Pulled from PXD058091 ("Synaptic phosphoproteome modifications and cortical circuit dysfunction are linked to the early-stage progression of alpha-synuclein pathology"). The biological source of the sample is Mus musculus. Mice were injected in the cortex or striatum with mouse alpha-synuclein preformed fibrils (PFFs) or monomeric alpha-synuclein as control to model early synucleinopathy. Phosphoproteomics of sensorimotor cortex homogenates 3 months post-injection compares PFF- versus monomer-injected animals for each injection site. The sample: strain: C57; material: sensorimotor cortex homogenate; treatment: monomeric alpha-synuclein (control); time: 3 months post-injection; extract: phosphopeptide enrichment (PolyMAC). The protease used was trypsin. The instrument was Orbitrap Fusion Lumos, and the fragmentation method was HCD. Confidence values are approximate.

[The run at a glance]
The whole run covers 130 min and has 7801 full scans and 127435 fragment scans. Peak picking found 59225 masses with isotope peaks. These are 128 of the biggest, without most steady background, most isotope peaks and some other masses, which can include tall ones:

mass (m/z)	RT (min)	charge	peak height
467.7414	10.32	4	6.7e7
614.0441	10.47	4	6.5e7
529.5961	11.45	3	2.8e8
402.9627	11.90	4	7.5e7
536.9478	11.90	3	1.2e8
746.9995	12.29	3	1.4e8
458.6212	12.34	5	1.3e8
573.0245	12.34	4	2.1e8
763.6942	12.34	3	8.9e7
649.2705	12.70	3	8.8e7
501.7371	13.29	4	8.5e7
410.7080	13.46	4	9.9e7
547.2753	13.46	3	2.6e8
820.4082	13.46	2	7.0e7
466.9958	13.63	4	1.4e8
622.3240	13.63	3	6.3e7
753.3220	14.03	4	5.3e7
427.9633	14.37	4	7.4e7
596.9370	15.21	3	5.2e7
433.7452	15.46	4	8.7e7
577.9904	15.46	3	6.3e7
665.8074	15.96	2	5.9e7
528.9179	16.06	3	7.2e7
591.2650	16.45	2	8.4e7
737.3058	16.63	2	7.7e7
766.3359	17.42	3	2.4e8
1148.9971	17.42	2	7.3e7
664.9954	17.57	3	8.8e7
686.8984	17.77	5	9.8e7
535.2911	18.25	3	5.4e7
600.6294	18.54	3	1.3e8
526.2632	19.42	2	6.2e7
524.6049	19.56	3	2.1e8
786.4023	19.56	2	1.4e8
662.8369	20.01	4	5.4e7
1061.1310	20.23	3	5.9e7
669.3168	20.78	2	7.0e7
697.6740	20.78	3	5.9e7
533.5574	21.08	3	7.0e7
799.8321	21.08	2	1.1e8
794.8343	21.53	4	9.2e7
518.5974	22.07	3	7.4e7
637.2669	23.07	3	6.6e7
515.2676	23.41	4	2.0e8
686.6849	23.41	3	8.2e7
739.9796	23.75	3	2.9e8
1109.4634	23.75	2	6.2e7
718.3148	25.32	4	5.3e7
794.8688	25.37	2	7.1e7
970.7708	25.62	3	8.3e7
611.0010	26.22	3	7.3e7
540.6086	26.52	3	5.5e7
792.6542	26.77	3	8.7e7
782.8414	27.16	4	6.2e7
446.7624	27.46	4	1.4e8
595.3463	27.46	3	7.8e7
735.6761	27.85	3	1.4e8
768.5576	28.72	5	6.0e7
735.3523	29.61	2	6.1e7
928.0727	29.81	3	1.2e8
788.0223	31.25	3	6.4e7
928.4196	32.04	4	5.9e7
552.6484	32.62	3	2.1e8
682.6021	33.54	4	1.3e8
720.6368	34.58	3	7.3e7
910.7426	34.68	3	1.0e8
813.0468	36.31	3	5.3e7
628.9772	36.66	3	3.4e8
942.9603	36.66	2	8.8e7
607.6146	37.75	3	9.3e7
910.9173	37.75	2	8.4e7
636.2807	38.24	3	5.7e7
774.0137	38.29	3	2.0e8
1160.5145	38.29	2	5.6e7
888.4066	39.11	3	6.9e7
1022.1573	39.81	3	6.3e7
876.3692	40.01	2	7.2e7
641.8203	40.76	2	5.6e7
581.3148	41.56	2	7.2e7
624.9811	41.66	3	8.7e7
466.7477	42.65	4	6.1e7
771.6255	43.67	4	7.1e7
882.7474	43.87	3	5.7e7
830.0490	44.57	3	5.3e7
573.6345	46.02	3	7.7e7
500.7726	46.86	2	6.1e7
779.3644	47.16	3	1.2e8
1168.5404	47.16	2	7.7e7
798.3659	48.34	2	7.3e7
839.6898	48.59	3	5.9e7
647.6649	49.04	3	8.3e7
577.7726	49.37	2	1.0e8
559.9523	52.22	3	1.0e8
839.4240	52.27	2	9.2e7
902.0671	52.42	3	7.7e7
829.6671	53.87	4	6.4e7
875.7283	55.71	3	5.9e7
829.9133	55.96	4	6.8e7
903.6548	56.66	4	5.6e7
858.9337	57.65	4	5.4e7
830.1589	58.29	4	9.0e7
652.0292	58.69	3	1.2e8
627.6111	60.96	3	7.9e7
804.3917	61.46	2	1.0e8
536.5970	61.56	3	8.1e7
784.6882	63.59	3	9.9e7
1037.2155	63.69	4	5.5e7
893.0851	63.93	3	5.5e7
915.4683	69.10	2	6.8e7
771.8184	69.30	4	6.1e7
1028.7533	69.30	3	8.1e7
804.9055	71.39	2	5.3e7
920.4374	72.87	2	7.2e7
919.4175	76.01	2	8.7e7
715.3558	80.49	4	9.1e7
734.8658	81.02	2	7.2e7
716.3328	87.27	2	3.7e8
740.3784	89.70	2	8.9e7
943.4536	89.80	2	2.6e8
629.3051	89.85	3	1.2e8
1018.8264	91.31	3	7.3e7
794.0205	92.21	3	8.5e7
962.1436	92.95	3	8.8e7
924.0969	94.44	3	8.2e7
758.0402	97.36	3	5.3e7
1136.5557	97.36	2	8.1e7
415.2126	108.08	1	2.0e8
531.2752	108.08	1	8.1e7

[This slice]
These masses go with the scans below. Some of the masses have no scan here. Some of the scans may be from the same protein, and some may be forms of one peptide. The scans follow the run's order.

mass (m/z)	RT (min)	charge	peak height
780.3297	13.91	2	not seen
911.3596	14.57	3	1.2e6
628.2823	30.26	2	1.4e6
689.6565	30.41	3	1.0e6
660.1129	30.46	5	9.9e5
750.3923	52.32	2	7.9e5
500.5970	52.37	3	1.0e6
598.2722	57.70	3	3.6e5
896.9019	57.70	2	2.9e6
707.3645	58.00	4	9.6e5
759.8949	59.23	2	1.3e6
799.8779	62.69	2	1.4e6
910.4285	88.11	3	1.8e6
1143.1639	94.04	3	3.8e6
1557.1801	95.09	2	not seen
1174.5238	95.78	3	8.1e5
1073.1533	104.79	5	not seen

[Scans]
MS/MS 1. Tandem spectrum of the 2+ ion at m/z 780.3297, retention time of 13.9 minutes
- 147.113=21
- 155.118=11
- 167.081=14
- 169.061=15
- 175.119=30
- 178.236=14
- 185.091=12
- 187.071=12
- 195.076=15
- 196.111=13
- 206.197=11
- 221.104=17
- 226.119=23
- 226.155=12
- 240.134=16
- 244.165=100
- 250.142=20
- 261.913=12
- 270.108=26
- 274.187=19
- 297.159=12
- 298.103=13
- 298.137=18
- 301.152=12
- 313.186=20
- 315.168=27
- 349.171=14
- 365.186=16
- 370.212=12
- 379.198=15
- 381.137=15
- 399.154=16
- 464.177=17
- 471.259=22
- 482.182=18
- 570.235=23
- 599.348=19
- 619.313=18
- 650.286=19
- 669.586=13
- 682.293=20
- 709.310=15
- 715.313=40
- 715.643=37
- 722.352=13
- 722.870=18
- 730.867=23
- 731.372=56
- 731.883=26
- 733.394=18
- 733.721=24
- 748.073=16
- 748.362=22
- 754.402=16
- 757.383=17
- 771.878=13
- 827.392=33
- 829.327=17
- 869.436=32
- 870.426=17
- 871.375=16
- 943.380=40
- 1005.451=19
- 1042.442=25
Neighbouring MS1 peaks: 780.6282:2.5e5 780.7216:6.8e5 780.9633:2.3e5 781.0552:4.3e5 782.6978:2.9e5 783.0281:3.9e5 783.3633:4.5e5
Potential peptides:
1. EGETTVNTETSS(+79.97)PK: high
Annotation:
- 147.113=21 y1
- 155.118=11 n/a
- 167.081=14 n/a
- 169.061=15 b2-H2O
- 175.119=30 n/a
- 178.236=14 n/a
- 185.091=12 n/a
- 187.071=12 b2
- 195.076=15 n/a
- 196.111=13 n/a
- 206.197=11 n/a
- 221.104=17 n/a
- 226.119=23 n/a
- 226.155=12 y2-H2O
- 240.134=16 n/a
- 244.165=100 y2
- 250.142=20 n/a
- 261.913=12 n/a
- 270.108=26 n/a
- 274.187=19 n/a
- 297.159=12 n/a
- 298.103=13 b3-H2O
- 298.137=18 n/a
- 301.152=12 n/a
- 313.186=20 y3-H3PO4
- 315.168=27 TVN internal
- 349.171=14 n/a
- 365.186=16 n/a
- 370.212=12 n/a
- 379.198=15 n/a
- 381.137=15 n/a
- 399.154=16 b4-H2O
- 464.177=17 n/a
- 471.259=22 n/a
- 482.182=18 n/a
- 570.235=23 n/a
- 599.348=19 n/a
- 619.313=18 n/a
- 650.286=19 n/a
- 669.586=13 n/a
- 682.293=20 n/a
- 709.310=15 n/a
- 715.313=40 n/a
- 715.643=37 n/a
- 722.352=13 n/a
- 722.870=18 n/a
- 730.867=23 n/a
- 731.372=56 n/a
- 731.883=26 n/a
- 733.394=18 n/a
- 733.721=24 n/a
- 748.073=16 n/a
- 748.362=22 n/a
- 754.402=16 n/a
- 757.383=17 n/a
- 771.878=13 n/a
- 827.392=33 n/a
- 829.327=17 y7
- 869.436=32 n/a
- 870.426=17 n/a
- 871.375=16 n/a
- 943.380=40 y8
- 1005.451=19 n/a
- 1042.442=25 y9

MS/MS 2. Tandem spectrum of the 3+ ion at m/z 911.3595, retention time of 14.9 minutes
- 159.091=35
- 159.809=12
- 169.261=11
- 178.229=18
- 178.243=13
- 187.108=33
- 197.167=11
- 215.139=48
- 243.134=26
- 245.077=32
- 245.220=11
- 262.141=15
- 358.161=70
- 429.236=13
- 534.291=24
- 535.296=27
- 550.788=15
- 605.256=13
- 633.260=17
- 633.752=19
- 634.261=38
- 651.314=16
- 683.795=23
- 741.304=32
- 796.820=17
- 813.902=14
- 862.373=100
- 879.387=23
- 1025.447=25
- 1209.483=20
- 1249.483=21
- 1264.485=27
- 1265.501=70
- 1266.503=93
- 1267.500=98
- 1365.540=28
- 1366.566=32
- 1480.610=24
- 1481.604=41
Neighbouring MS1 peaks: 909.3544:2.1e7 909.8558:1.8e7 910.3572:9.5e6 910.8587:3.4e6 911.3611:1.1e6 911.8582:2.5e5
Potential peptides: unassigned

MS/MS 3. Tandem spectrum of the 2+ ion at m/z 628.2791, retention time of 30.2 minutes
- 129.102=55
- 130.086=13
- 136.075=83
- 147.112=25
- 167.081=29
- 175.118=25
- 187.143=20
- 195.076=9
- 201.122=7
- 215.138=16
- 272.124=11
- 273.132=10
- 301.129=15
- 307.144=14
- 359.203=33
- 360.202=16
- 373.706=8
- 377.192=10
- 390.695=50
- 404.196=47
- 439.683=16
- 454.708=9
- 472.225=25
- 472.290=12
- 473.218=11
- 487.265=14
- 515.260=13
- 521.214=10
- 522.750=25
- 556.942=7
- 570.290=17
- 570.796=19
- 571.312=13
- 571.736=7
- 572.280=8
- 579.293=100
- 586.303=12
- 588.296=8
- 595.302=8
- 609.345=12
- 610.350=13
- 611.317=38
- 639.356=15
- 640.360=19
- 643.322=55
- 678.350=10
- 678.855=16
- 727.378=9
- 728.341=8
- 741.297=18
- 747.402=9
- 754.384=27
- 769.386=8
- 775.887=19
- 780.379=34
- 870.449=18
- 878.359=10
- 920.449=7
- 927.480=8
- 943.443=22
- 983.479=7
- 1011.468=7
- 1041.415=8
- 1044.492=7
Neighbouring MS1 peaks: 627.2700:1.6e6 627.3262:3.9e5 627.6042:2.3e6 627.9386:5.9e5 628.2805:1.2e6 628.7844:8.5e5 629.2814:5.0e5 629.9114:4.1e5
Potential peptides:
1. LTYHGLS(+79.97)PC(+57.02)K: high
Annotation:
- 129.102=55 y1-H2O
- 130.086=13 y1-NH3
- 136.075=83 Imm-Y
- 147.112=25 y1
- 167.081=29 n/a
- 175.118=25 n/a
- 187.143=20 a2
- 195.076=9 n/a
- 201.122=7 n/a
- 215.138=16 b2
- 272.124=11 n/a
- 273.132=10 YH-CO internal
- 301.129=15 YH internal
- 307.144=14 y2
- 359.203=33 n/a
- 360.202=16 n/a
- 373.706=8 n/a
- 377.192=10 n/a
- 390.695=50 y7-H3PO4++
- 404.196=47 y3
- 439.683=16 y7++
- 454.708=9 n/a
- 472.225=25 y8-H3PO4++
- 472.290=12 n/a
- 473.218=11 y4-H3PO4
- 487.265=14 a4
- 515.260=13 b4
- 521.214=10 y8++
- 522.750=25 y9-H3PO4++
- 556.942=7 n/a
- 570.290=17 n/a
- 570.796=19 n/a
- 571.312=13 n/a
- 571.736=7 y9++
- 572.280=8 b5
- 579.293=100 prec-H3PO4++
- 586.303=12 y5-H3PO4
- 588.296=8 n/a
- 595.302=8 n/a
- 609.345=12 n/a
- 610.350=13 n/a
- 611.317=38 n/a
- 639.356=15 n/a
- 640.360=19 n/a
- 643.322=55 y6-H3PO4
- 678.350=10 n/a
- 678.855=16 n/a
- 727.378=9 n/a
- 728.341=8 n/a
- 741.297=18 y6
- 747.402=9 n/a
- 754.384=27 b7-H3PO4
- 769.386=8 n/a
- 775.887=19 n/a
- 780.379=34 y7-H3PO4
- 870.449=18 n/a
- 878.359=10 y7
- 920.449=7 n/a
- 927.480=8 n/a
- 943.443=22 y8-H3PO4
- 983.479=7 n/a
- 1011.468=7 b9-H3PO4
- 1041.415=8 y8
- 1044.492=7 y9-H3PO4

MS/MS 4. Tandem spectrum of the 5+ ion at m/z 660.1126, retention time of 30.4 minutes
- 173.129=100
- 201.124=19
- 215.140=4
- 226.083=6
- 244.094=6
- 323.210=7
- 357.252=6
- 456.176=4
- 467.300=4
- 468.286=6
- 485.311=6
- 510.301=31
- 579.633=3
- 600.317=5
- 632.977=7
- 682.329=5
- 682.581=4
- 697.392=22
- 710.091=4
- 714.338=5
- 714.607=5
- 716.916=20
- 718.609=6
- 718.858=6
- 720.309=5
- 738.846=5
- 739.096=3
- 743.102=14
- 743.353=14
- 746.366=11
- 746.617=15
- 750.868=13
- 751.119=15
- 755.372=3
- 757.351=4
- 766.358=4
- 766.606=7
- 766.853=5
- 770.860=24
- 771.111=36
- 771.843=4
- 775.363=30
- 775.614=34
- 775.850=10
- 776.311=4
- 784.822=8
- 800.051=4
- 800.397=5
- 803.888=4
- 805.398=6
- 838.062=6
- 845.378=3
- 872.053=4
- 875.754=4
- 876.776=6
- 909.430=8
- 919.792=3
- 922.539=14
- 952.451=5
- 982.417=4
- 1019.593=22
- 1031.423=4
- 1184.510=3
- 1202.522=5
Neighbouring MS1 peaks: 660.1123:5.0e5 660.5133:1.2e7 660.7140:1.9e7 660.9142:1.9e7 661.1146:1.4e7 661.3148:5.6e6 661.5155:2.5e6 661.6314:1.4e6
Potential peptides: no reliable match

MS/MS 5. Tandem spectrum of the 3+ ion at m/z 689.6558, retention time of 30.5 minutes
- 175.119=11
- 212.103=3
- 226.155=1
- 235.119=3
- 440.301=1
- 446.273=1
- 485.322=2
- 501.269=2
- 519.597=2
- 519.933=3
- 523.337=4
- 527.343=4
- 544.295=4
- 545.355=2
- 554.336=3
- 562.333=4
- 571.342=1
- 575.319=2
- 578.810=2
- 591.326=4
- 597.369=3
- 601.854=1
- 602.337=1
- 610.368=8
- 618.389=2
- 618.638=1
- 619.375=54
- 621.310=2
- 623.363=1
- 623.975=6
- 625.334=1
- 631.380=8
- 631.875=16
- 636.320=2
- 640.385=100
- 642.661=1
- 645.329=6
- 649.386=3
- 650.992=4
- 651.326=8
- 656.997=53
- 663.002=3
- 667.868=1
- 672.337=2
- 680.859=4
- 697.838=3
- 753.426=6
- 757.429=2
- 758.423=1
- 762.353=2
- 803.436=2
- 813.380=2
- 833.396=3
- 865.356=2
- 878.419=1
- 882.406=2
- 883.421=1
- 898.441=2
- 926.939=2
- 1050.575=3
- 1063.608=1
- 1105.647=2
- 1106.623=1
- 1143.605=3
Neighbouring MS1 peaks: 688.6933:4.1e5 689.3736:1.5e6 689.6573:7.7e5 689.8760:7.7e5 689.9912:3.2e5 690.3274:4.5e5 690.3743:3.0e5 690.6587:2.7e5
Potential peptides:
1. VPTDREDS(+79.97)QRIDELSAR: high
Annotation:
- 175.119=11 y1
- 212.103=3 n/a
- 226.155=1 n/a
- 235.119=3 n/a
- 440.301=1 n/a
- 446.273=1 y4
- 485.322=2 n/a
- 501.269=2 n/a
- 519.597=2 n/a
- 519.933=3 n/a
- 523.337=4 n/a
- 527.343=4 n/a
- 544.295=4 y9++
- 545.355=2 n/a
- 554.336=3 n/a
- 562.333=4 n/a
- 571.342=1 n/a
- 575.319=2 y5
- 578.810=2 y10-H3PO4++
- 591.326=4 n/a
- 597.369=3 n/a
- 601.854=1 n/a
- 602.337=1 n/a
- 610.368=8 n/a
- 618.389=2 n/a
- 618.638=1 n/a
- 619.375=54 n/a
- 621.310=2 n/a
- 623.363=1 n/a
- 623.975=6 n/a
- 625.334=1 n/a
- 631.380=8 n/a
- 631.875=16 n/a
- 636.320=2 y11-H3PO4++
- 640.385=100 n/a
- 642.661=1 n/a
- 645.329=6 n/a
- 649.386=3 n/a
- 650.992=4 n/a
- 651.326=8 n/a
- 656.997=53 prec-H3PO4+++
- 663.002=3 n/a
- 667.868=1 n/a
- 672.337=2 y6-H2O
- 680.859=4 n/a
- 697.838=3 b12-H3PO4++
- 753.426=6 n/a
- 757.429=2 n/a
- 758.423=1 n/a
- 762.353=2 b13-H3PO4++
- 803.436=2 y7
- 813.380=2 b7
- 833.396=3 n/a
- 865.356=2 n/a
- 878.419=1 n/a
- 882.406=2 b8-H3PO4
- 883.421=1 n/a
- 898.441=2 n/a
- 926.939=2 n/a
- 1050.575=3 n/a
- 1063.608=1 n/a
- 1105.647=2 n/a
- 1106.623=1 n/a
- 1143.605=3 n/a

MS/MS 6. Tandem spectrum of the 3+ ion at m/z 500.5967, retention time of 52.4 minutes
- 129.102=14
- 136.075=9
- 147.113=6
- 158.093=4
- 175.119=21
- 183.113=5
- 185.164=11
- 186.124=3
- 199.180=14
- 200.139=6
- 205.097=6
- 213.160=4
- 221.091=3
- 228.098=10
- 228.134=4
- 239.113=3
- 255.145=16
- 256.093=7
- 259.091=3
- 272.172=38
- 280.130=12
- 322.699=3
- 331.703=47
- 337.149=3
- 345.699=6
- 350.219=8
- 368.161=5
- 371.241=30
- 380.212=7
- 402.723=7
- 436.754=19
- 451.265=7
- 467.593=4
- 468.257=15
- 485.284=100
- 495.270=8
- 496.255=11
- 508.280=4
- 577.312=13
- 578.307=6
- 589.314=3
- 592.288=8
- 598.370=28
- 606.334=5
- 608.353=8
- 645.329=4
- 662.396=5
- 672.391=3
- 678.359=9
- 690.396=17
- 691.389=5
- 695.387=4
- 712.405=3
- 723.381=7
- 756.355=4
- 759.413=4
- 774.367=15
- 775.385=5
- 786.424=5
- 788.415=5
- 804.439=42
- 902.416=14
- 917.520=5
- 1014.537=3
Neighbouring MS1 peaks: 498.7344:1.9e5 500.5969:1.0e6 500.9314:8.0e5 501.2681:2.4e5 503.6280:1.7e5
Potential peptides:
1. LVHTGS(+79.97)LNINVPR: very high
Annotation:
- 129.102=14 n/a
- 136.075=9 n/a
- 147.113=6 n/a
- 158.093=4 y1-NH3
- 175.119=21 y1
- 183.113=5 n/a
- 185.164=11 a2
- 186.124=3 y3++
- 199.180=14 n/a
- 200.139=6 LN-CO internal
- 205.097=6 n/a
- 213.160=4 b2
- 221.091=3 n/a
- 228.098=10 n/a
- 228.134=4 LN internal
- 239.113=3 HT internal
- 255.145=16 y2-NH3
- 256.093=7 n/a
- 259.091=3 n/a
- 272.172=38 y2
- 280.130=12 n/a
- 322.699=3 n/a
- 331.703=47 n/a
- 337.149=3 n/a
- 345.699=6 b7-H3PO4++
- 350.219=8 b3
- 368.161=5 n/a
- 371.241=30 y3
- 380.212=7 n/a
- 402.723=7 b8-H3PO4++
- 436.754=19 n/a
- 451.265=7 b4
- 467.593=4 n/a
- 468.257=15 y4-NH3
- 485.284=100 y4
- 495.270=8 n/a
- 496.255=11 n/a
- 508.280=4 n/a
- 577.312=13 b6-H3PO4
- 578.307=6 n/a
- 589.314=3 n/a
- 592.288=8 n/a
- 598.370=28 y5
- 606.334=5 n/a
- 608.353=8 n/a
- 645.329=4 n/a
- 662.396=5 n/a
- 672.391=3 n/a
- 678.359=9 n/a
- 690.396=17 b7-H3PO4
- 691.389=5 n/a
- 695.387=4 y6-NH3
- 712.405=3 y6
- 723.381=7 n/a
- 756.355=4 n/a
- 759.413=4 n/a
- 774.367=15 n/a
- 775.385=5 n/a
- 786.424=5 n/a
- 788.415=5 n/a
- 804.439=42 b8-H3PO4
- 902.416=14 b8
- 917.520=5 b9-H3PO4
- 1014.537=3 n/a

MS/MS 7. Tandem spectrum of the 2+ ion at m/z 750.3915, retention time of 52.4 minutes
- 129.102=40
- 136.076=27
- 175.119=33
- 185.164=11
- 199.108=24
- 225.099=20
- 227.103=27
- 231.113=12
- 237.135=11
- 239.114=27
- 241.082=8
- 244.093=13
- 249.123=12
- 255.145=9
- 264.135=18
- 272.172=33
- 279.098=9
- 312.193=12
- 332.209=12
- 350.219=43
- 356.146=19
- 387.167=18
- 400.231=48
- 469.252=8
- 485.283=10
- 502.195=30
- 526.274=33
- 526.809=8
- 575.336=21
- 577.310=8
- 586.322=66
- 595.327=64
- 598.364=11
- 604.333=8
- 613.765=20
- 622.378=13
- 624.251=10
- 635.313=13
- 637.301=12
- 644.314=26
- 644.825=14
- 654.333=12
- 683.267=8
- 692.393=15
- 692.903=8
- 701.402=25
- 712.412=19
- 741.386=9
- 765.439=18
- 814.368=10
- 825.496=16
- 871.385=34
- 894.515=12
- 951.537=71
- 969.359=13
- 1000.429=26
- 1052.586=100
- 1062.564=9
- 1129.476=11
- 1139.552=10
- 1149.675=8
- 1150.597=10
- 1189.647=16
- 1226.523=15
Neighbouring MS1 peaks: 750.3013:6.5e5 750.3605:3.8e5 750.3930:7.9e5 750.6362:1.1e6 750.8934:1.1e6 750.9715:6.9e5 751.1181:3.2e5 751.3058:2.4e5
Same neutral mass as scan 6, at another charge and at about the same time. The peaks in common include scan 6's b3, y1, y2, y4, y5 and y6.
Potential peptides:
1. LVHTGS(+79.97)LNINVPR: very high
Annotation:
- 129.102=40 n/a
- 136.076=27 n/a
- 175.119=33 y1
- 185.164=11 a2
- 199.108=24 n/a
- 225.099=20 n/a
- 227.103=27 n/a
- 231.113=12 n/a
- 237.135=11 VH internal
- 239.114=27 HT internal
- 241.082=8 n/a
- 244.093=13 n/a
- 249.123=12 n/a
- 255.145=9 y2-NH3
- 264.135=18 n/a
- 272.172=33 y2
- 279.098=9 n/a
- 312.193=12 n/a
- 332.209=12 b3-H2O
- 350.219=43 b3
- 356.146=19 n/a
- 387.167=18 n/a
- 400.231=48 n/a
- 469.252=8 n/a
- 485.283=10 y4
- 502.195=30 n/a
- 526.274=33 n/a
- 526.809=8 n/a
- 575.336=21 n/a
- 577.310=8 b6-H3PO4
- 586.322=66 n/a
- 595.327=64 y11-H3PO4++
- 598.364=11 y5
- 604.333=8 n/a
- 613.765=20 n/a
- 622.378=13 n/a
- 624.251=10 n/a
- 635.313=13 y11-H2O++
- 637.301=12 n/a
- 644.314=26 y11++
- 644.825=14 n/a
- 654.333=12 b12-H2O++
- 683.267=8 n/a
- 692.393=15 n/a
- 692.903=8 n/a
- 701.402=25 prec-H3PO4++
- 712.412=19 y6
- 741.386=9 prec-H2O++
- 765.439=18 n/a
- 814.368=10 n/a
- 825.496=16 y7
- 871.385=34 n/a
- 894.515=12 y8-H3PO4
- 951.537=71 y9-H3PO4
- 969.359=13 n/a
- 1000.429=26 n/a
- 1052.586=100 y10-H3PO4
- 1062.564=9 n/a
- 1129.476=11 n/a
- 1139.552=10 n/a
- 1149.675=8 n/a
- 1150.597=10 n/a
- 1189.647=16 y11-H3PO4
- 1226.523=15 n/a

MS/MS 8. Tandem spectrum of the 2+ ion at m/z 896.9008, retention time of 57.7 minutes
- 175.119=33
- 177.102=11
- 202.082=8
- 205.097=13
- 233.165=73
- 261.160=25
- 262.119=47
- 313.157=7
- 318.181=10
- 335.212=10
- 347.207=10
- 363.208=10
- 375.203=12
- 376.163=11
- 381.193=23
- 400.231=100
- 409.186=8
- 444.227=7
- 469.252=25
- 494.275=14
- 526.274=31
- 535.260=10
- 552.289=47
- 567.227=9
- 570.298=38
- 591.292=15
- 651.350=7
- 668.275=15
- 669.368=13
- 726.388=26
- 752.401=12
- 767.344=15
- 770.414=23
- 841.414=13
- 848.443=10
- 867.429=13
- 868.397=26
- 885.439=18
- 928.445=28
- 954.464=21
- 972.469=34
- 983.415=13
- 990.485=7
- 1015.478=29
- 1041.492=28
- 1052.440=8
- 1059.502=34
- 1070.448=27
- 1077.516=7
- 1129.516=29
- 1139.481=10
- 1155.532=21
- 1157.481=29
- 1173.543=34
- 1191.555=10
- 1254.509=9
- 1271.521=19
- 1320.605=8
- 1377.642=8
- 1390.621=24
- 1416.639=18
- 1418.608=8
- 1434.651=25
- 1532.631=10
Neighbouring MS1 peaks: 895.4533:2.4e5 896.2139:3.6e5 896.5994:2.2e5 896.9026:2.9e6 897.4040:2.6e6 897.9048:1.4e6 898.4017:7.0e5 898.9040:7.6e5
Potential peptides:
1. LFGGFNSSDTVTS(+79.97)PQR: very high
Annotation:
- 175.119=33 y1
- 177.102=11 FG-CO internal
- 202.082=8 NS internal
- 205.097=13 FG internal
- 233.165=73 a2
- 261.160=25 b2
- 262.119=47 FN internal
- 313.157=7 n/a
- 318.181=10 b3
- 335.212=10 n/a
- 347.207=10 a4
- 363.208=10 n/a
- 375.203=12 b4
- 376.163=11 GGFN internal
- 381.193=23 n/a
- 400.231=100 y3
- 409.186=8 FGGF internal
- 444.227=7 n/a
- 469.252=25 y4-H3PO4
- 494.275=14 n/a
- 526.274=31 n/a
- 535.260=10 n/a
- 552.289=47 n/a
- 567.227=9 y4
- 570.298=38 y5-H3PO4
- 591.292=15 n/a
- 651.350=7 n/a
- 668.275=15 y5
- 669.368=13 y6-H3PO4
- 726.388=26 n/a
- 752.401=12 n/a
- 767.344=15 y6
- 770.414=23 y7-H3PO4
- 841.414=13 n/a
- 848.443=10 n/a
- 867.429=13 n/a
- 868.397=26 y7
- 885.439=18 y8-H3PO4
- 928.445=28 n/a
- 954.464=21 n/a
- 972.469=34 y9-H3PO4
- 983.415=13 y8
- 990.485=7 n/a
- 1015.478=29 n/a
- 1041.492=28 n/a
- 1052.440=8 y9-H2O
- 1059.502=34 y10-H3PO4
- 1070.448=27 y9
- 1077.516=7 n/a
- 1129.516=29 n/a
- 1139.481=10 y10-H2O
- 1155.532=21 n/a
- 1157.481=29 y10
- 1173.543=34 y11-H3PO4
- 1191.555=10 n/a
- 1254.509=9 y11-NH3
- 1271.521=19 y11
- 1320.605=8 y12-H3PO4
- 1377.642=8 y13-H3PO4
- 1390.621=24 n/a
- 1416.639=18 n/a
- 1418.608=8 y12
- 1434.651=25 y14-H3PO4
- 1532.631=10 y14

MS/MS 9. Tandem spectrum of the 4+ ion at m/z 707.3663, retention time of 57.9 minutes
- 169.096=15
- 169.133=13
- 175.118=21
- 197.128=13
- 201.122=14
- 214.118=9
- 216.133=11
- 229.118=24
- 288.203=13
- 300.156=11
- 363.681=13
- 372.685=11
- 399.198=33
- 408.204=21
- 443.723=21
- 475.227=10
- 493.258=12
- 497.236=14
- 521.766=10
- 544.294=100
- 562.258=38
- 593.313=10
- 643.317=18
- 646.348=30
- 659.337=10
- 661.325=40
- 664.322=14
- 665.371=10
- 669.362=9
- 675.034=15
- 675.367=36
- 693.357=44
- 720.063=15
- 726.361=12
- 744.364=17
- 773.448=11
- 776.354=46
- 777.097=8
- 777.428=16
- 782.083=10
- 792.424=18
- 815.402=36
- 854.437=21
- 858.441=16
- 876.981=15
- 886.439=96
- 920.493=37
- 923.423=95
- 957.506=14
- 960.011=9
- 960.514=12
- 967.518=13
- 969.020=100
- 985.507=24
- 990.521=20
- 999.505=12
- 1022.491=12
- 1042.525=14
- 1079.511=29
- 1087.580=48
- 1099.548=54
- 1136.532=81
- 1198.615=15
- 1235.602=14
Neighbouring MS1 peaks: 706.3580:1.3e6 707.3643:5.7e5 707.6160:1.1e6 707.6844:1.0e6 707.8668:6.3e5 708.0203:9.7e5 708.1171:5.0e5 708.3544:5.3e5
Potential peptides:
1. T(+79.97)SAASPPVVPSAEQPRPIVEEELSKK: very low
2. TSAAS(+79.97)PPVVPSAEQPRPIVEEELSKK: very low
3. TS(+79.97)AASPPVVPSAEQPRPIVEEELSKK: very low
Localization is not certain.
Annotation (best match):
- 169.096=15 n/a
- 169.133=13 n/a
- 175.118=21 n/a
- 197.128=13 n/a
- 201.122=14 n/a
- 214.118=9 n/a
- 216.133=11 n/a
- 229.118=24 n/a
- 288.203=13 n/a
- 300.156=11 n/a
- 363.681=13 n/a
- 372.685=11 n/a
- 399.198=33 n/a
- 408.204=21 n/a
- 443.723=21 n/a
- 475.227=10 n/a
- 493.258=12 n/a
- 497.236=14 b6-H3PO4
- 521.766=10 n/a
- 544.294=100 n/a
- 562.258=38 n/a
- 593.313=10 n/a
- 643.317=18 n/a
- 646.348=30 y17+++
- 659.337=10 n/a
- 661.325=40 n/a
- 664.322=14 n/a
- 665.371=10 n/a
- 669.362=9 n/a
- 675.034=15 n/a
- 675.367=36 n/a
- 693.357=44 b8-H3PO4
- 720.063=15 n/a
- 726.361=12 n/a
- 744.364=17 n/a
- 773.448=11 n/a
- 776.354=46 n/a
- 777.097=8 y21+++
- 777.428=16 y21+++ 13C
- 782.083=10 n/a
- 792.424=18 b9-H3PO4
- 815.402=36 n/a
- 854.437=21 n/a
- 858.441=16 n/a
- 876.981=15 y15++
- 886.439=96 n/a
- 920.493=37 y16++
- 923.423=95 n/a
- 957.506=14 n/a
- 960.011=9 y17-H2O++
- 960.514=12 y17-NH3++
- 967.518=13 n/a
- 969.020=100 y17++
- 985.507=24 n/a
- 990.521=20 n/a
- 999.505=12 n/a
- 1022.491=12 n/a
- 1042.525=14 n/a
- 1079.511=29 n/a
- 1087.580=48 n/a
- 1099.548=54 n/a
- 1136.532=81 n/a
- 1198.615=15 n/a
- 1235.602=14 n/a
Likely co-fragmented peptide: RGTGGVDTAAVGGVFDVSNADR [z=3] - y1 175.12, y4 475.23, y5 562.26, b7 643.32, y6 661.33, b8 744.36, y7 776.35, b9 815.40, b10 886.44, y8 923.42, b11 985.51, y9 1022.49, b12 1042.53, y10 1079.51, b13 1099.55, y11 1136.53, b14 1198.62, y12 1235.60

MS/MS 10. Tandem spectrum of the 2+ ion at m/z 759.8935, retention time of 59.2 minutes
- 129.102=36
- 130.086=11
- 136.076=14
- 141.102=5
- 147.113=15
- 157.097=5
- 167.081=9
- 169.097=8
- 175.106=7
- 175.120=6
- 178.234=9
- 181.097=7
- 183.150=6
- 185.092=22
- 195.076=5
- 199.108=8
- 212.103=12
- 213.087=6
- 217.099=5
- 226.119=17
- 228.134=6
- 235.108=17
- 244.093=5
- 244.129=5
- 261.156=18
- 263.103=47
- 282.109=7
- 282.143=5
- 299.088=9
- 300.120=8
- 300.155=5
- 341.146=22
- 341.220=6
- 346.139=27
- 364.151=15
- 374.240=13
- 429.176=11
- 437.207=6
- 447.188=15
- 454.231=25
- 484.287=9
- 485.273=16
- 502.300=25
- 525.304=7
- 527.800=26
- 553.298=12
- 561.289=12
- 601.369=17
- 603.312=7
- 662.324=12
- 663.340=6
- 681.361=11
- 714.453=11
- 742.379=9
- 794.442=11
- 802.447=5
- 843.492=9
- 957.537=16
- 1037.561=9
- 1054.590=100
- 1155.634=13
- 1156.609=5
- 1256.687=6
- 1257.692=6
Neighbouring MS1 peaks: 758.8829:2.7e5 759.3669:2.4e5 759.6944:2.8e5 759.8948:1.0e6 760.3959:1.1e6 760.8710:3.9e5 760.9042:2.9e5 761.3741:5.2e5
Potential peptides:
1. FDTTPNELVQLNK: very high
Annotation:
- 129.102=36 y1-H2O
- 130.086=11 y1-NH3
- 136.076=14 n/a
- 141.102=5 n/a
- 147.113=15 y1
- 157.097=5 n/a
- 167.081=9 n/a
- 169.097=8 n/a
- 175.106=7 n/a
- 175.120=6 n/a
- 178.234=9 n/a
- 181.097=7 TP-H2O internal
- 183.150=6 n/a
- 185.092=22 n/a
- 195.076=5 n/a
- 199.108=8 TP internal
- 212.103=12 PN internal
- 213.087=6 n/a
- 217.099=5 n/a
- 226.119=17 n/a
- 228.134=6 VQ internal
- 235.108=17 a2
- 244.093=5 NE internal
- 244.129=5 y2-NH3
- 261.156=18 y2
- 263.103=47 b2
- 282.109=7 n/a
- 282.143=5 TTP-H2O internal
- 299.088=9 n/a
- 300.120=8 n/a
- 300.155=5 TTP internal
- 341.146=22 PNE internal
- 341.220=6 LVQ internal
- 346.139=27 b3-H2O
- 364.151=15 b3
- 374.240=13 y3
- 429.176=11 n/a
- 437.207=6 n/a
- 447.188=15 b4-H2O
- 454.231=25 PNEL internal
- 484.287=9 y4-H2O
- 485.273=16 y4-NH3
- 502.300=25 y4
- 525.304=7 n/a
- 527.800=26 y9++
- 553.298=12 PNELV internal
- 561.289=12 n/a
- 601.369=17 y5
- 603.312=7 n/a
- 662.324=12 n/a
- 663.340=6 n/a
- 681.361=11 PNELVQ internal
- 714.453=11 y6
- 742.379=9 n/a
- 794.442=11 n/a
- 802.447=5 n/a
- 843.492=9 y7
- 957.537=16 y8
- 1037.561=9 y9-NH3
- 1054.590=100 y9
- 1155.634=13 y10
- 1156.609=5 n/a
- 1256.687=6 y11
- 1257.692=6 y11 13C

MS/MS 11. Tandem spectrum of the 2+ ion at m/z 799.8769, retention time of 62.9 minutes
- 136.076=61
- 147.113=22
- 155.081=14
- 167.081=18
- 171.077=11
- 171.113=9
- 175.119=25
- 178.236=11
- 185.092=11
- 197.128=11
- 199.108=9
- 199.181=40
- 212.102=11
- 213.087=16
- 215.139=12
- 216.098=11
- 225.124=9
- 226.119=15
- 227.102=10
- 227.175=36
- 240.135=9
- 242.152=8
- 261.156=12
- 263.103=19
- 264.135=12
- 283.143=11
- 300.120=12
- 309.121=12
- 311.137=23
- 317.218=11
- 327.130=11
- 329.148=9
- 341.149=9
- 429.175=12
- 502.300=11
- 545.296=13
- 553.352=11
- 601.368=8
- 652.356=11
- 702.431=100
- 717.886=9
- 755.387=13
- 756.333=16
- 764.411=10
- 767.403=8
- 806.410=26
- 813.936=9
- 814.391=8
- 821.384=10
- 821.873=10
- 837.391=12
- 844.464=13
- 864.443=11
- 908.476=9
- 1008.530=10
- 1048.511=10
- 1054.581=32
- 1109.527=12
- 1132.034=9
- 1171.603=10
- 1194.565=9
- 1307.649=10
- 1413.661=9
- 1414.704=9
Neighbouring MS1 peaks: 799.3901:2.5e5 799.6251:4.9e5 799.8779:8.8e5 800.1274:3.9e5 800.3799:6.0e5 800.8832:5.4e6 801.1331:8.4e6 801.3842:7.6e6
Relative to scan 10, the neutral mass is about 79.97 Da heavier. The peaks in common include scan 10's b2, y1, y2, y4, y5 and y9.
Potential peptides:
1. FDTT(+79.97)PNELVQLNK: moderate
2. FDT(+79.97)TPNELVQLNK: very low
Localization is not certain.
Annotation (best match):
- 136.076=61 n/a
- 147.113=22 y1
- 155.081=14 n/a
- 167.081=18 n/a
- 171.077=11 n/a
- 171.113=9 n/a
- 175.119=25 n/a
- 178.236=11 n/a
- 185.092=11 n/a
- 197.128=11 n/a
- 199.108=9 n/a
- 199.181=40 n/a
- 212.102=11 n/a
- 213.087=16 n/a
- 215.139=12 n/a
- 216.098=11 n/a
- 225.124=9 n/a
- 226.119=15 n/a
- 227.102=10 n/a
- 227.175=36 n/a
- 240.135=9 n/a
- 242.152=8 n/a
- 261.156=12 y2
- 263.103=19 b2
- 264.135=12 n/a
- 283.143=11 n/a
- 300.120=12 n/a
- 309.121=12 n/a
- 311.137=23 n/a
- 317.218=11 n/a
- 327.130=11 n/a
- 329.148=9 n/a
- 341.149=9 n/a
- 429.175=12 n/a
- 502.300=11 y4
- 545.296=13 n/a
- 553.352=11 n/a
- 601.368=8 y5
- 652.356=11 n/a
- 702.431=100 n/a
- 717.886=9 n/a
- 755.387=13 n/a
- 756.333=16 n/a
- 764.411=10 n/a
- 767.403=8 n/a
- 806.410=26 n/a
- 813.936=9 n/a
- 814.391=8 n/a
- 821.384=10 n/a
- 821.873=10 n/a
- 837.391=12 n/a
- 844.464=13 n/a
- 864.443=11 n/a
- 908.476=9 n/a
- 1008.530=10 n/a
- 1048.511=10 n/a
- 1054.581=32 y9
- 1109.527=12 n/a
- 1132.034=9 n/a
- 1171.603=10 n/a
- 1194.565=9 n/a
- 1307.649=10 n/a
- 1413.661=9 n/a
- 1414.704=9 n/a

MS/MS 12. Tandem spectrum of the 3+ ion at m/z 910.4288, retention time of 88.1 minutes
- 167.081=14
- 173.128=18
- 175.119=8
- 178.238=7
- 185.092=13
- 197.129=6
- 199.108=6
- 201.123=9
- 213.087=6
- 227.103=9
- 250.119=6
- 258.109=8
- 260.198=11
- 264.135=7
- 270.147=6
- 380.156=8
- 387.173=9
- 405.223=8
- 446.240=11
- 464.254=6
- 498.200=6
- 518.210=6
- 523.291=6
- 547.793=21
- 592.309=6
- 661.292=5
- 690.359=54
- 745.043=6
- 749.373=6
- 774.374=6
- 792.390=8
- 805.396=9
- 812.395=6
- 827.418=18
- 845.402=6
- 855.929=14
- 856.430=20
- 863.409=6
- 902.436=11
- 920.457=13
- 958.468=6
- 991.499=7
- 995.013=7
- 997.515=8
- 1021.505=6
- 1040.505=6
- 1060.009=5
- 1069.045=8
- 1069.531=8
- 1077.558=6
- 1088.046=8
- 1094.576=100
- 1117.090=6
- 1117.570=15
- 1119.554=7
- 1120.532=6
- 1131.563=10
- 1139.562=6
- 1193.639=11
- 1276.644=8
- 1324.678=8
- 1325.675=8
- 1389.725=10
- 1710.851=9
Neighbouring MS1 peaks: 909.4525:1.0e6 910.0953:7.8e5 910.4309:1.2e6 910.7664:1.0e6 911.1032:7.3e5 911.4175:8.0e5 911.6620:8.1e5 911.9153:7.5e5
Potential peptides:
1. EAQS(+79.97)PPSLQPSMAMVPGLHPFPSSR with an M+1 precursor: moderate
2. EAQSPPS(+79.97)LQPSMAMVPGLHPFPSSR with an M+1 precursor: very low
Localization is not certain.
Annotation (best match):
- 167.081=14 PS-H2O internal
- 173.128=18 SL-CO internal
- 175.119=8 y1
- 178.238=7 n/a
- 185.092=13 PS internal
- 197.129=6 VP internal
- 199.108=6 n/a
- 201.123=9 SL internal
- 213.087=6 n/a
- 227.103=9 n/a
- 250.119=6 n/a
- 258.109=8 n/a
- 260.198=11 n/a
- 264.135=7 n/a
- 270.147=6 n/a
- 380.156=8 n/a
- 387.173=9 PSMA internal
- 405.223=8 PGLH internal
- 446.240=11 y4
- 464.254=6 n/a
- 498.200=6 n/a
- 518.210=6 PSMAM internal
- 523.291=6 PPSLQ internal
- 547.793=21 y10++
- 592.309=6 n/a
- 661.292=5 n/a
- 690.359=54 y6
- 745.043=6 n/a
- 749.373=6 n/a
- 774.374=6 n/a
- 792.390=8 b8-H3PO4
- 805.396=9 n/a
- 812.395=6 n/a
- 827.418=18 y7
- 845.402=6 n/a
- 855.929=14 y16++
- 856.430=20 y16++ 13C
- 863.409=6 n/a
- 902.436=11 n/a
- 920.457=13 b9-H3PO4
- 958.468=6 n/a
- 991.499=7 n/a
- 995.013=7 n/a
- 997.515=8 y9
- 1021.505=6 n/a
- 1040.505=6 n/a
- 1060.009=5 n/a
- 1069.045=8 n/a
- 1069.531=8 n/a
- 1077.558=6 y10-NH3
- 1088.046=8 n/a
- 1094.576=100 y10
- 1117.090=6 n/a
- 1117.570=15 n/a
- 1119.554=7 n/a
- 1120.532=6 n/a
- 1131.563=10 n/a
- 1139.562=6 n/a
- 1193.639=11 y11
- 1276.644=8 n/a
- 1324.678=8 y12
- 1325.675=8 y12 13C
- 1389.725=10 n/a
- 1710.851=9 y16

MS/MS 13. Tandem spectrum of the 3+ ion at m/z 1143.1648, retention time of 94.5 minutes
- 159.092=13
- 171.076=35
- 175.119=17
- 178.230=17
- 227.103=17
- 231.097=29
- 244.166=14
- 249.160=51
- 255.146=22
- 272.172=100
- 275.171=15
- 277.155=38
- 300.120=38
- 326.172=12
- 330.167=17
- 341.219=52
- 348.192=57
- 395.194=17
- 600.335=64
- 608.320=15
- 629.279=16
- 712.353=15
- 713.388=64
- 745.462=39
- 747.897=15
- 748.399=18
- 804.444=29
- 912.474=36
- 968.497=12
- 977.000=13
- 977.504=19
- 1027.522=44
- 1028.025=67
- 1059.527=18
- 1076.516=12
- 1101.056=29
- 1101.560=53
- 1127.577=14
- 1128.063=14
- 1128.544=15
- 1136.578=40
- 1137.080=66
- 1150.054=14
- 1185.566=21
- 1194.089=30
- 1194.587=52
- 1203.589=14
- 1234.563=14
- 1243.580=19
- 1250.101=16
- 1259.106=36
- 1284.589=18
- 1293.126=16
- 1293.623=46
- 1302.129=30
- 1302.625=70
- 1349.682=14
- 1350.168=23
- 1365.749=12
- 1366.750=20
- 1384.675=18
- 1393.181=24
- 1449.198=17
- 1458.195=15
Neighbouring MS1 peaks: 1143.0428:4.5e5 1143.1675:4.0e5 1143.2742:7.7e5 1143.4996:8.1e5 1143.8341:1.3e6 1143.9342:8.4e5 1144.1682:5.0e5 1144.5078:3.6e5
Potential peptides:
1. S(+79.97)TEESLSEDAFTESELS(+79.97)PIREELLSSEPR: low
2. ST(+79.97)EESLSEDAFTESELS(+79.97)PIREELLSSEPR: very low
3. STEES(+79.97)LSEDAFTESELS(+79.97)PIREELLSSEPR: very low
Localization is not certain.
Annotation (best match):
- 159.092=13 n/a
- 171.076=35 b2-H3PO4
- 175.119=17 y1
- 178.230=17 n/a
- 227.103=17 n/a
- 231.097=29 n/a
- 244.166=14 n/a
- 249.160=51 n/a
- 255.146=22 y2-NH3
- 272.172=100 y2
- 275.171=15 n/a
- 277.155=38 n/a
- 300.120=38 b3-H3PO4
- 326.172=12 n/a
- 330.167=17 ESL internal
- 341.219=52 n/a
- 348.192=57 n/a
- 395.194=17 n/a
- 600.335=64 n/a
- 608.320=15 y10++
- 629.279=16 b6-H3PO4
- 712.353=15 n/a
- 713.388=64 y12++
- 745.462=39 n/a
- 747.897=15 y13-H3PO4++
- 748.399=18 y13-H3PO4++ 13C
- 804.444=29 y14-H3PO4++
- 912.474=36 y8-H2O
- 968.497=12 n/a
- 977.000=13 y17-H3PO4++
- 977.504=19 y17-H3PO4++ 13C
- 1027.522=44 y18-H3PO4++
- 1028.025=67 y18-H3PO4++ 13C
- 1059.527=18 y9
- 1076.516=12 y18++
- 1101.056=29 y19-H3PO4++
- 1101.560=53 y19-H3PO4++ 13C
- 1127.577=14 n/a
- 1128.063=14 n/a
- 1128.544=15 n/a
- 1136.578=40 y20-H3PO4++
- 1137.080=66 y20-H3PO4++ 13C
- 1150.054=14 y19++
- 1185.566=21 y20++
- 1194.089=30 y21-H3PO4++
- 1194.587=52 y21-H3PO4++ 13C
- 1203.589=14 n/a
- 1234.563=14 y21-NH3++
- 1243.580=19 n/a
- 1250.101=16 n/a
- 1259.106=36 n/a
- 1284.589=18 n/a
- 1293.126=16 n/a
- 1293.623=46 n/a
- 1302.129=30 y23-H3PO4++
- 1302.625=70 y23-H3PO4++ 13C
- 1349.682=14 n/a
- 1350.168=23 n/a
- 1365.749=12 n/a
- 1366.750=20 n/a
- 1384.675=18 n/a
- 1393.181=24 n/a
- 1449.198=17 n/a
- 1458.195=15 n/a

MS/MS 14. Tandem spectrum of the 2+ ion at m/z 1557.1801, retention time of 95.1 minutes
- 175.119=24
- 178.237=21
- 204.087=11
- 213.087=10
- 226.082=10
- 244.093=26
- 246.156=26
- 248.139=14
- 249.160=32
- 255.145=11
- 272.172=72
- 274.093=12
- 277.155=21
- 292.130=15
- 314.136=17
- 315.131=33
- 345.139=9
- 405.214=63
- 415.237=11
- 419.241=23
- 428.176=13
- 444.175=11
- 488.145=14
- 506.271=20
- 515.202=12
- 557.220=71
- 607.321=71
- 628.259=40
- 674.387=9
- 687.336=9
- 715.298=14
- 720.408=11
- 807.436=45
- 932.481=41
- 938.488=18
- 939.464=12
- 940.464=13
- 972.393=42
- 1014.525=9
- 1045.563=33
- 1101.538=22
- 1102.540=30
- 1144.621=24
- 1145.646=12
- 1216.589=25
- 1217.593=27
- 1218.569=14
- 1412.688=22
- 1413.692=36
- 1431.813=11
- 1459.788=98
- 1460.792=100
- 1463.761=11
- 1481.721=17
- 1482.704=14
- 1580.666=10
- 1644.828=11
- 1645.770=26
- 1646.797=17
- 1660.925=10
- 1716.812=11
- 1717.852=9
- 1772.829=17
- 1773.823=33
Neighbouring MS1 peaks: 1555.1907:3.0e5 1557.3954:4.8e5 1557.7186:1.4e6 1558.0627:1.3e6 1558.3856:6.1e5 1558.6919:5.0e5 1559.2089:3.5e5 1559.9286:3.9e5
Potential peptides:
1. (+42.01)-AAENEASQESALGAYS(+79.97)PVDYMSITSFPR: very high
Annotation:
- 175.119=24 y1
- 178.237=21 n/a
- 204.087=11 n/a
- 213.087=10 n/a
- 226.082=10 n/a
- 244.093=26 n/a
- 246.156=26 n/a
- 248.139=14 n/a
- 249.160=32 n/a
- 255.145=11 y2-NH3
- 272.172=72 y2
- 274.093=12 n/a
- 277.155=21 n/a
- 292.130=15 GAY internal
- 314.136=17 b3
- 315.131=33 AEN internal
- 345.139=9 SQE internal
- 405.214=63 LGAY internal
- 415.237=11 n/a
- 419.241=23 y3
- 428.176=13 b4
- 444.175=11 AENE internal
- 488.145=14 n/a
- 506.271=20 y4
- 515.202=12 n/a
- 557.220=71 b5
- 607.321=71 y5
- 628.259=40 b6
- 674.387=9 n/a
- 687.336=9 n/a
- 715.298=14 b7
- 720.408=11 y6
- 807.436=45 y7
- 932.481=41 n/a
- 938.488=18 y8
- 939.464=12 n/a
- 940.464=13 n/a
- 972.393=42 b9
- 1014.525=9 n/a
- 1045.563=33 n/a
- 1101.538=22 y9
- 1102.540=30 y9 13C
- 1144.621=24 n/a
- 1145.646=12 n/a
- 1216.589=25 n/a
- 1217.593=27 n/a
- 1218.569=14 n/a
- 1412.688=22 y12
- 1413.692=36 y12 13C
- 1431.813=11 n/a
- 1459.788=98 n/a
- 1460.792=100 n/a
- 1463.761=11 n/a
- 1481.721=17 y13-H3PO4
- 1482.704=14 n/a
- 1580.666=10 n/a
- 1644.828=11 n/a
- 1645.770=26 n/a
- 1646.797=17 n/a
- 1660.925=10 n/a
- 1716.812=11 n/a
- 1717.852=9 n/a
- 1772.829=17 y16-H3PO4
- 1773.823=33 y16-H3PO4 13C

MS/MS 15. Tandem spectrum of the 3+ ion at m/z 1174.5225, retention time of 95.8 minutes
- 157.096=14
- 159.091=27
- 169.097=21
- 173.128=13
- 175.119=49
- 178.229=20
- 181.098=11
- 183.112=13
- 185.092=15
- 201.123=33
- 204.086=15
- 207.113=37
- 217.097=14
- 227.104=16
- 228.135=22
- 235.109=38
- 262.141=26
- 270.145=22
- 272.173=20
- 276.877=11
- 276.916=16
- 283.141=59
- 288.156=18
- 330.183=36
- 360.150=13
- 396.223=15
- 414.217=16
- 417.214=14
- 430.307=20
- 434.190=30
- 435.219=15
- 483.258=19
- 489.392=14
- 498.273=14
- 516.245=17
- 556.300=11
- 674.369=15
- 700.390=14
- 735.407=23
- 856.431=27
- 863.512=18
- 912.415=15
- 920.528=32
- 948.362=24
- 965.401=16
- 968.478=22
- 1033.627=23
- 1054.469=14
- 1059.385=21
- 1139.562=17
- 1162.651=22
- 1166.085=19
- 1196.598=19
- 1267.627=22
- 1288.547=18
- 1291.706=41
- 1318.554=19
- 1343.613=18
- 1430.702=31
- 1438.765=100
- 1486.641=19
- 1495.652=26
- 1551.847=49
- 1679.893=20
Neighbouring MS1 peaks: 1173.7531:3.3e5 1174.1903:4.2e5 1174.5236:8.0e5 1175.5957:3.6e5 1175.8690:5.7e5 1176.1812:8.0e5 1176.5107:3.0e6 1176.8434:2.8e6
Potential peptides:
1. M(+15.99)AS(+79.97)T(+79.97)TTC(+57.02)TRFTDEYQLFEELGKGAFSVVR with an M+1 precursor: very low
2. M(+15.99)AS(+79.97)TTT(+79.97)C(+57.02)TRFTDEYQLFEELGKGAFSVVR with an M+1 precursor: very low
3. M(+15.99)AS(+79.97)TT(+79.97)TC(+57.02)TRFTDEYQLFEELGKGAFSVVR with an M+1 precursor: very low
4. M(+15.99)AS(+79.97)TTTC(+57.02)TRFT(+79.97)DEYQLFEELGKGAFSVVR with an M+1 precursor: very low
Localization is not certain.
Annotation (best match):
- 157.096=14 n/a
- 159.091=27 n/a
- 169.097=21 n/a
- 173.128=13 n/a
- 175.119=49 y1
- 178.229=20 n/a
- 181.098=11 n/a
- 183.112=13 n/a
- 185.092=15 n/a
- 201.123=33 n/a
- 204.086=15 n/a
- 207.113=37 n/a
- 217.097=14 n/a
- 227.104=16 n/a
- 228.135=22 n/a
- 235.109=38 n/a
- 262.141=26 n/a
- 270.145=22 n/a
- 272.173=20 n/a
- 276.877=11 n/a
- 276.916=16 n/a
- 283.141=59 n/a
- 288.156=18 n/a
- 330.183=36 n/a
- 360.150=13 n/a
- 396.223=15 n/a
- 414.217=16 n/a
- 417.214=14 n/a
- 430.307=20 n/a
- 434.190=30 n/a
- 435.219=15 n/a
- 483.258=19 n/a
- 489.392=14 n/a
- 498.273=14 n/a
- 516.245=17 n/a
- 556.300=11 n/a
- 674.369=15 n/a
- 700.390=14 n/a
- 735.407=23 y7
- 856.431=27 n/a
- 863.512=18 y8
- 912.415=15 n/a
- 920.528=32 y9
- 948.362=24 n/a
- 965.401=16 n/a
- 968.478=22 n/a
- 1033.627=23 y10
- 1054.469=14 n/a
- 1059.385=21 n/a
- 1139.562=17 n/a
- 1162.651=22 y11
- 1166.085=19 n/a
- 1196.598=19 n/a
- 1267.627=22 n/a
- 1288.547=18 n/a
- 1291.706=41 y12
- 1318.554=19 n/a
- 1343.613=18 n/a
- 1430.702=31 n/a
- 1438.765=100 y13
- 1486.641=19 n/a
- 1495.652=26 n/a
- 1551.847=49 y14
- 1679.893=20 y15

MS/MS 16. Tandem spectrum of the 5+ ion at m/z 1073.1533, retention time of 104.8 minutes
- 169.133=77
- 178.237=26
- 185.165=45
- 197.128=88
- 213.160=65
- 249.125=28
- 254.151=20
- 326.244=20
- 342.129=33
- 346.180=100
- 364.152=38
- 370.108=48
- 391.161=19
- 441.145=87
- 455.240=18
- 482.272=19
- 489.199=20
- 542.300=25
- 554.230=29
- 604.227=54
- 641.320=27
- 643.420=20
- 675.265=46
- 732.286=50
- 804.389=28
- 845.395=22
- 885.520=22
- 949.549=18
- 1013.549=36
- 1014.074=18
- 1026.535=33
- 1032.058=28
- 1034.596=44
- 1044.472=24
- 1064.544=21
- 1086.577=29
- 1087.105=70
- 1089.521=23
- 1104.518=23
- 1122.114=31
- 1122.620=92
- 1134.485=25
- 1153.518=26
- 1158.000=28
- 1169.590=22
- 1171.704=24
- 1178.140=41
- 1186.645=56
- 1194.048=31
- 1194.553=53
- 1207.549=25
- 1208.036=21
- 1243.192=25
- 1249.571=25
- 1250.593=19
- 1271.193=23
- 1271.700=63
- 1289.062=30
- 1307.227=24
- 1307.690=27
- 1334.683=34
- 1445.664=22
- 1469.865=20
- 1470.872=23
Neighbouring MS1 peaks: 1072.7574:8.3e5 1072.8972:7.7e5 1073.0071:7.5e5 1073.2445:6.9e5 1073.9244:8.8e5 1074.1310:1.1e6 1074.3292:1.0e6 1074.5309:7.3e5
Potential peptides: unknown

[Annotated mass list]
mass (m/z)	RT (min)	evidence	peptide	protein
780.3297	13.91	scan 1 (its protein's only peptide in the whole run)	EGETTVNTETSS(+79.97)PK	Wnk3 (rests on one peptide)
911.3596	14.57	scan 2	unassigned	-
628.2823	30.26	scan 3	LTYHGLS(+79.97)PC(+57.02)K	Rnf14
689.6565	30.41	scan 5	VPTDREDS(+79.97)QRIDELSAR	Sema4d
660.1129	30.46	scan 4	unassigned	-
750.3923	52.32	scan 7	LVHTGS(+79.97)LNINVPR	Pde4a
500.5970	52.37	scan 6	LVHTGS(+79.97)LNINVPR	Pde4a
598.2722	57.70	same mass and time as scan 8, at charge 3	LFGGFNSSDTVTS(+79.97)PQR	Src
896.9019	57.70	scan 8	LFGGFNSSDTVTS(+79.97)PQR	Src
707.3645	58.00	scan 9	T(+79.97)SAASPPVVPSAEQPRPIVEEELSKK (only a guess)	Ppp1r2, if the peptide is right
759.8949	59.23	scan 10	FDTTPNELVQLNK	Oxr1
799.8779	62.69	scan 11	FDTT(+79.97)PNELVQLNK (site uncertain)	Oxr1
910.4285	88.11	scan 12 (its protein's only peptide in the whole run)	EAQS(+79.97)PPSLQPSMAMVPGLHPFPSSR with an M+1 precursor (site uncertain)	Wnk3 (rests on one peptide)
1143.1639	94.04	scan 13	S(+79.97)TEESLSEDAFTESELS(+79.97)PIREELLSSEPR (site uncertain)	Oxr1
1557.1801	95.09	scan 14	(+42.01)-AAENEASQESALGAYS(+79.97)PVDYMSITSFPR	Ggt7
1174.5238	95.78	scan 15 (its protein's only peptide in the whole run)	M(+15.99)AS(+79.97)T(+79.97)TTC(+57.02)TRFTDEYQLFEELGKGAFSVVR with an M+1 precursor (only a guess)	Camk2d, if the peptide is right (rests on one peptide)
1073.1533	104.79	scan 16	unassigned	-

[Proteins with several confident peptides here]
- Scans 1 and 12: 2 peptides of Serine/threonine-protein kinase WNK3 (Wnk3, Q80XP9). These scans cover residues 849-873 and 1028-1041 of its 1757 residues.
- Scans 10, 11 and 13: 2 peptides of Oxidation resistance protein 1 (Oxr1, Q4KMM3). These scans cover residues 115-127 and 330-358 of its 866 residues.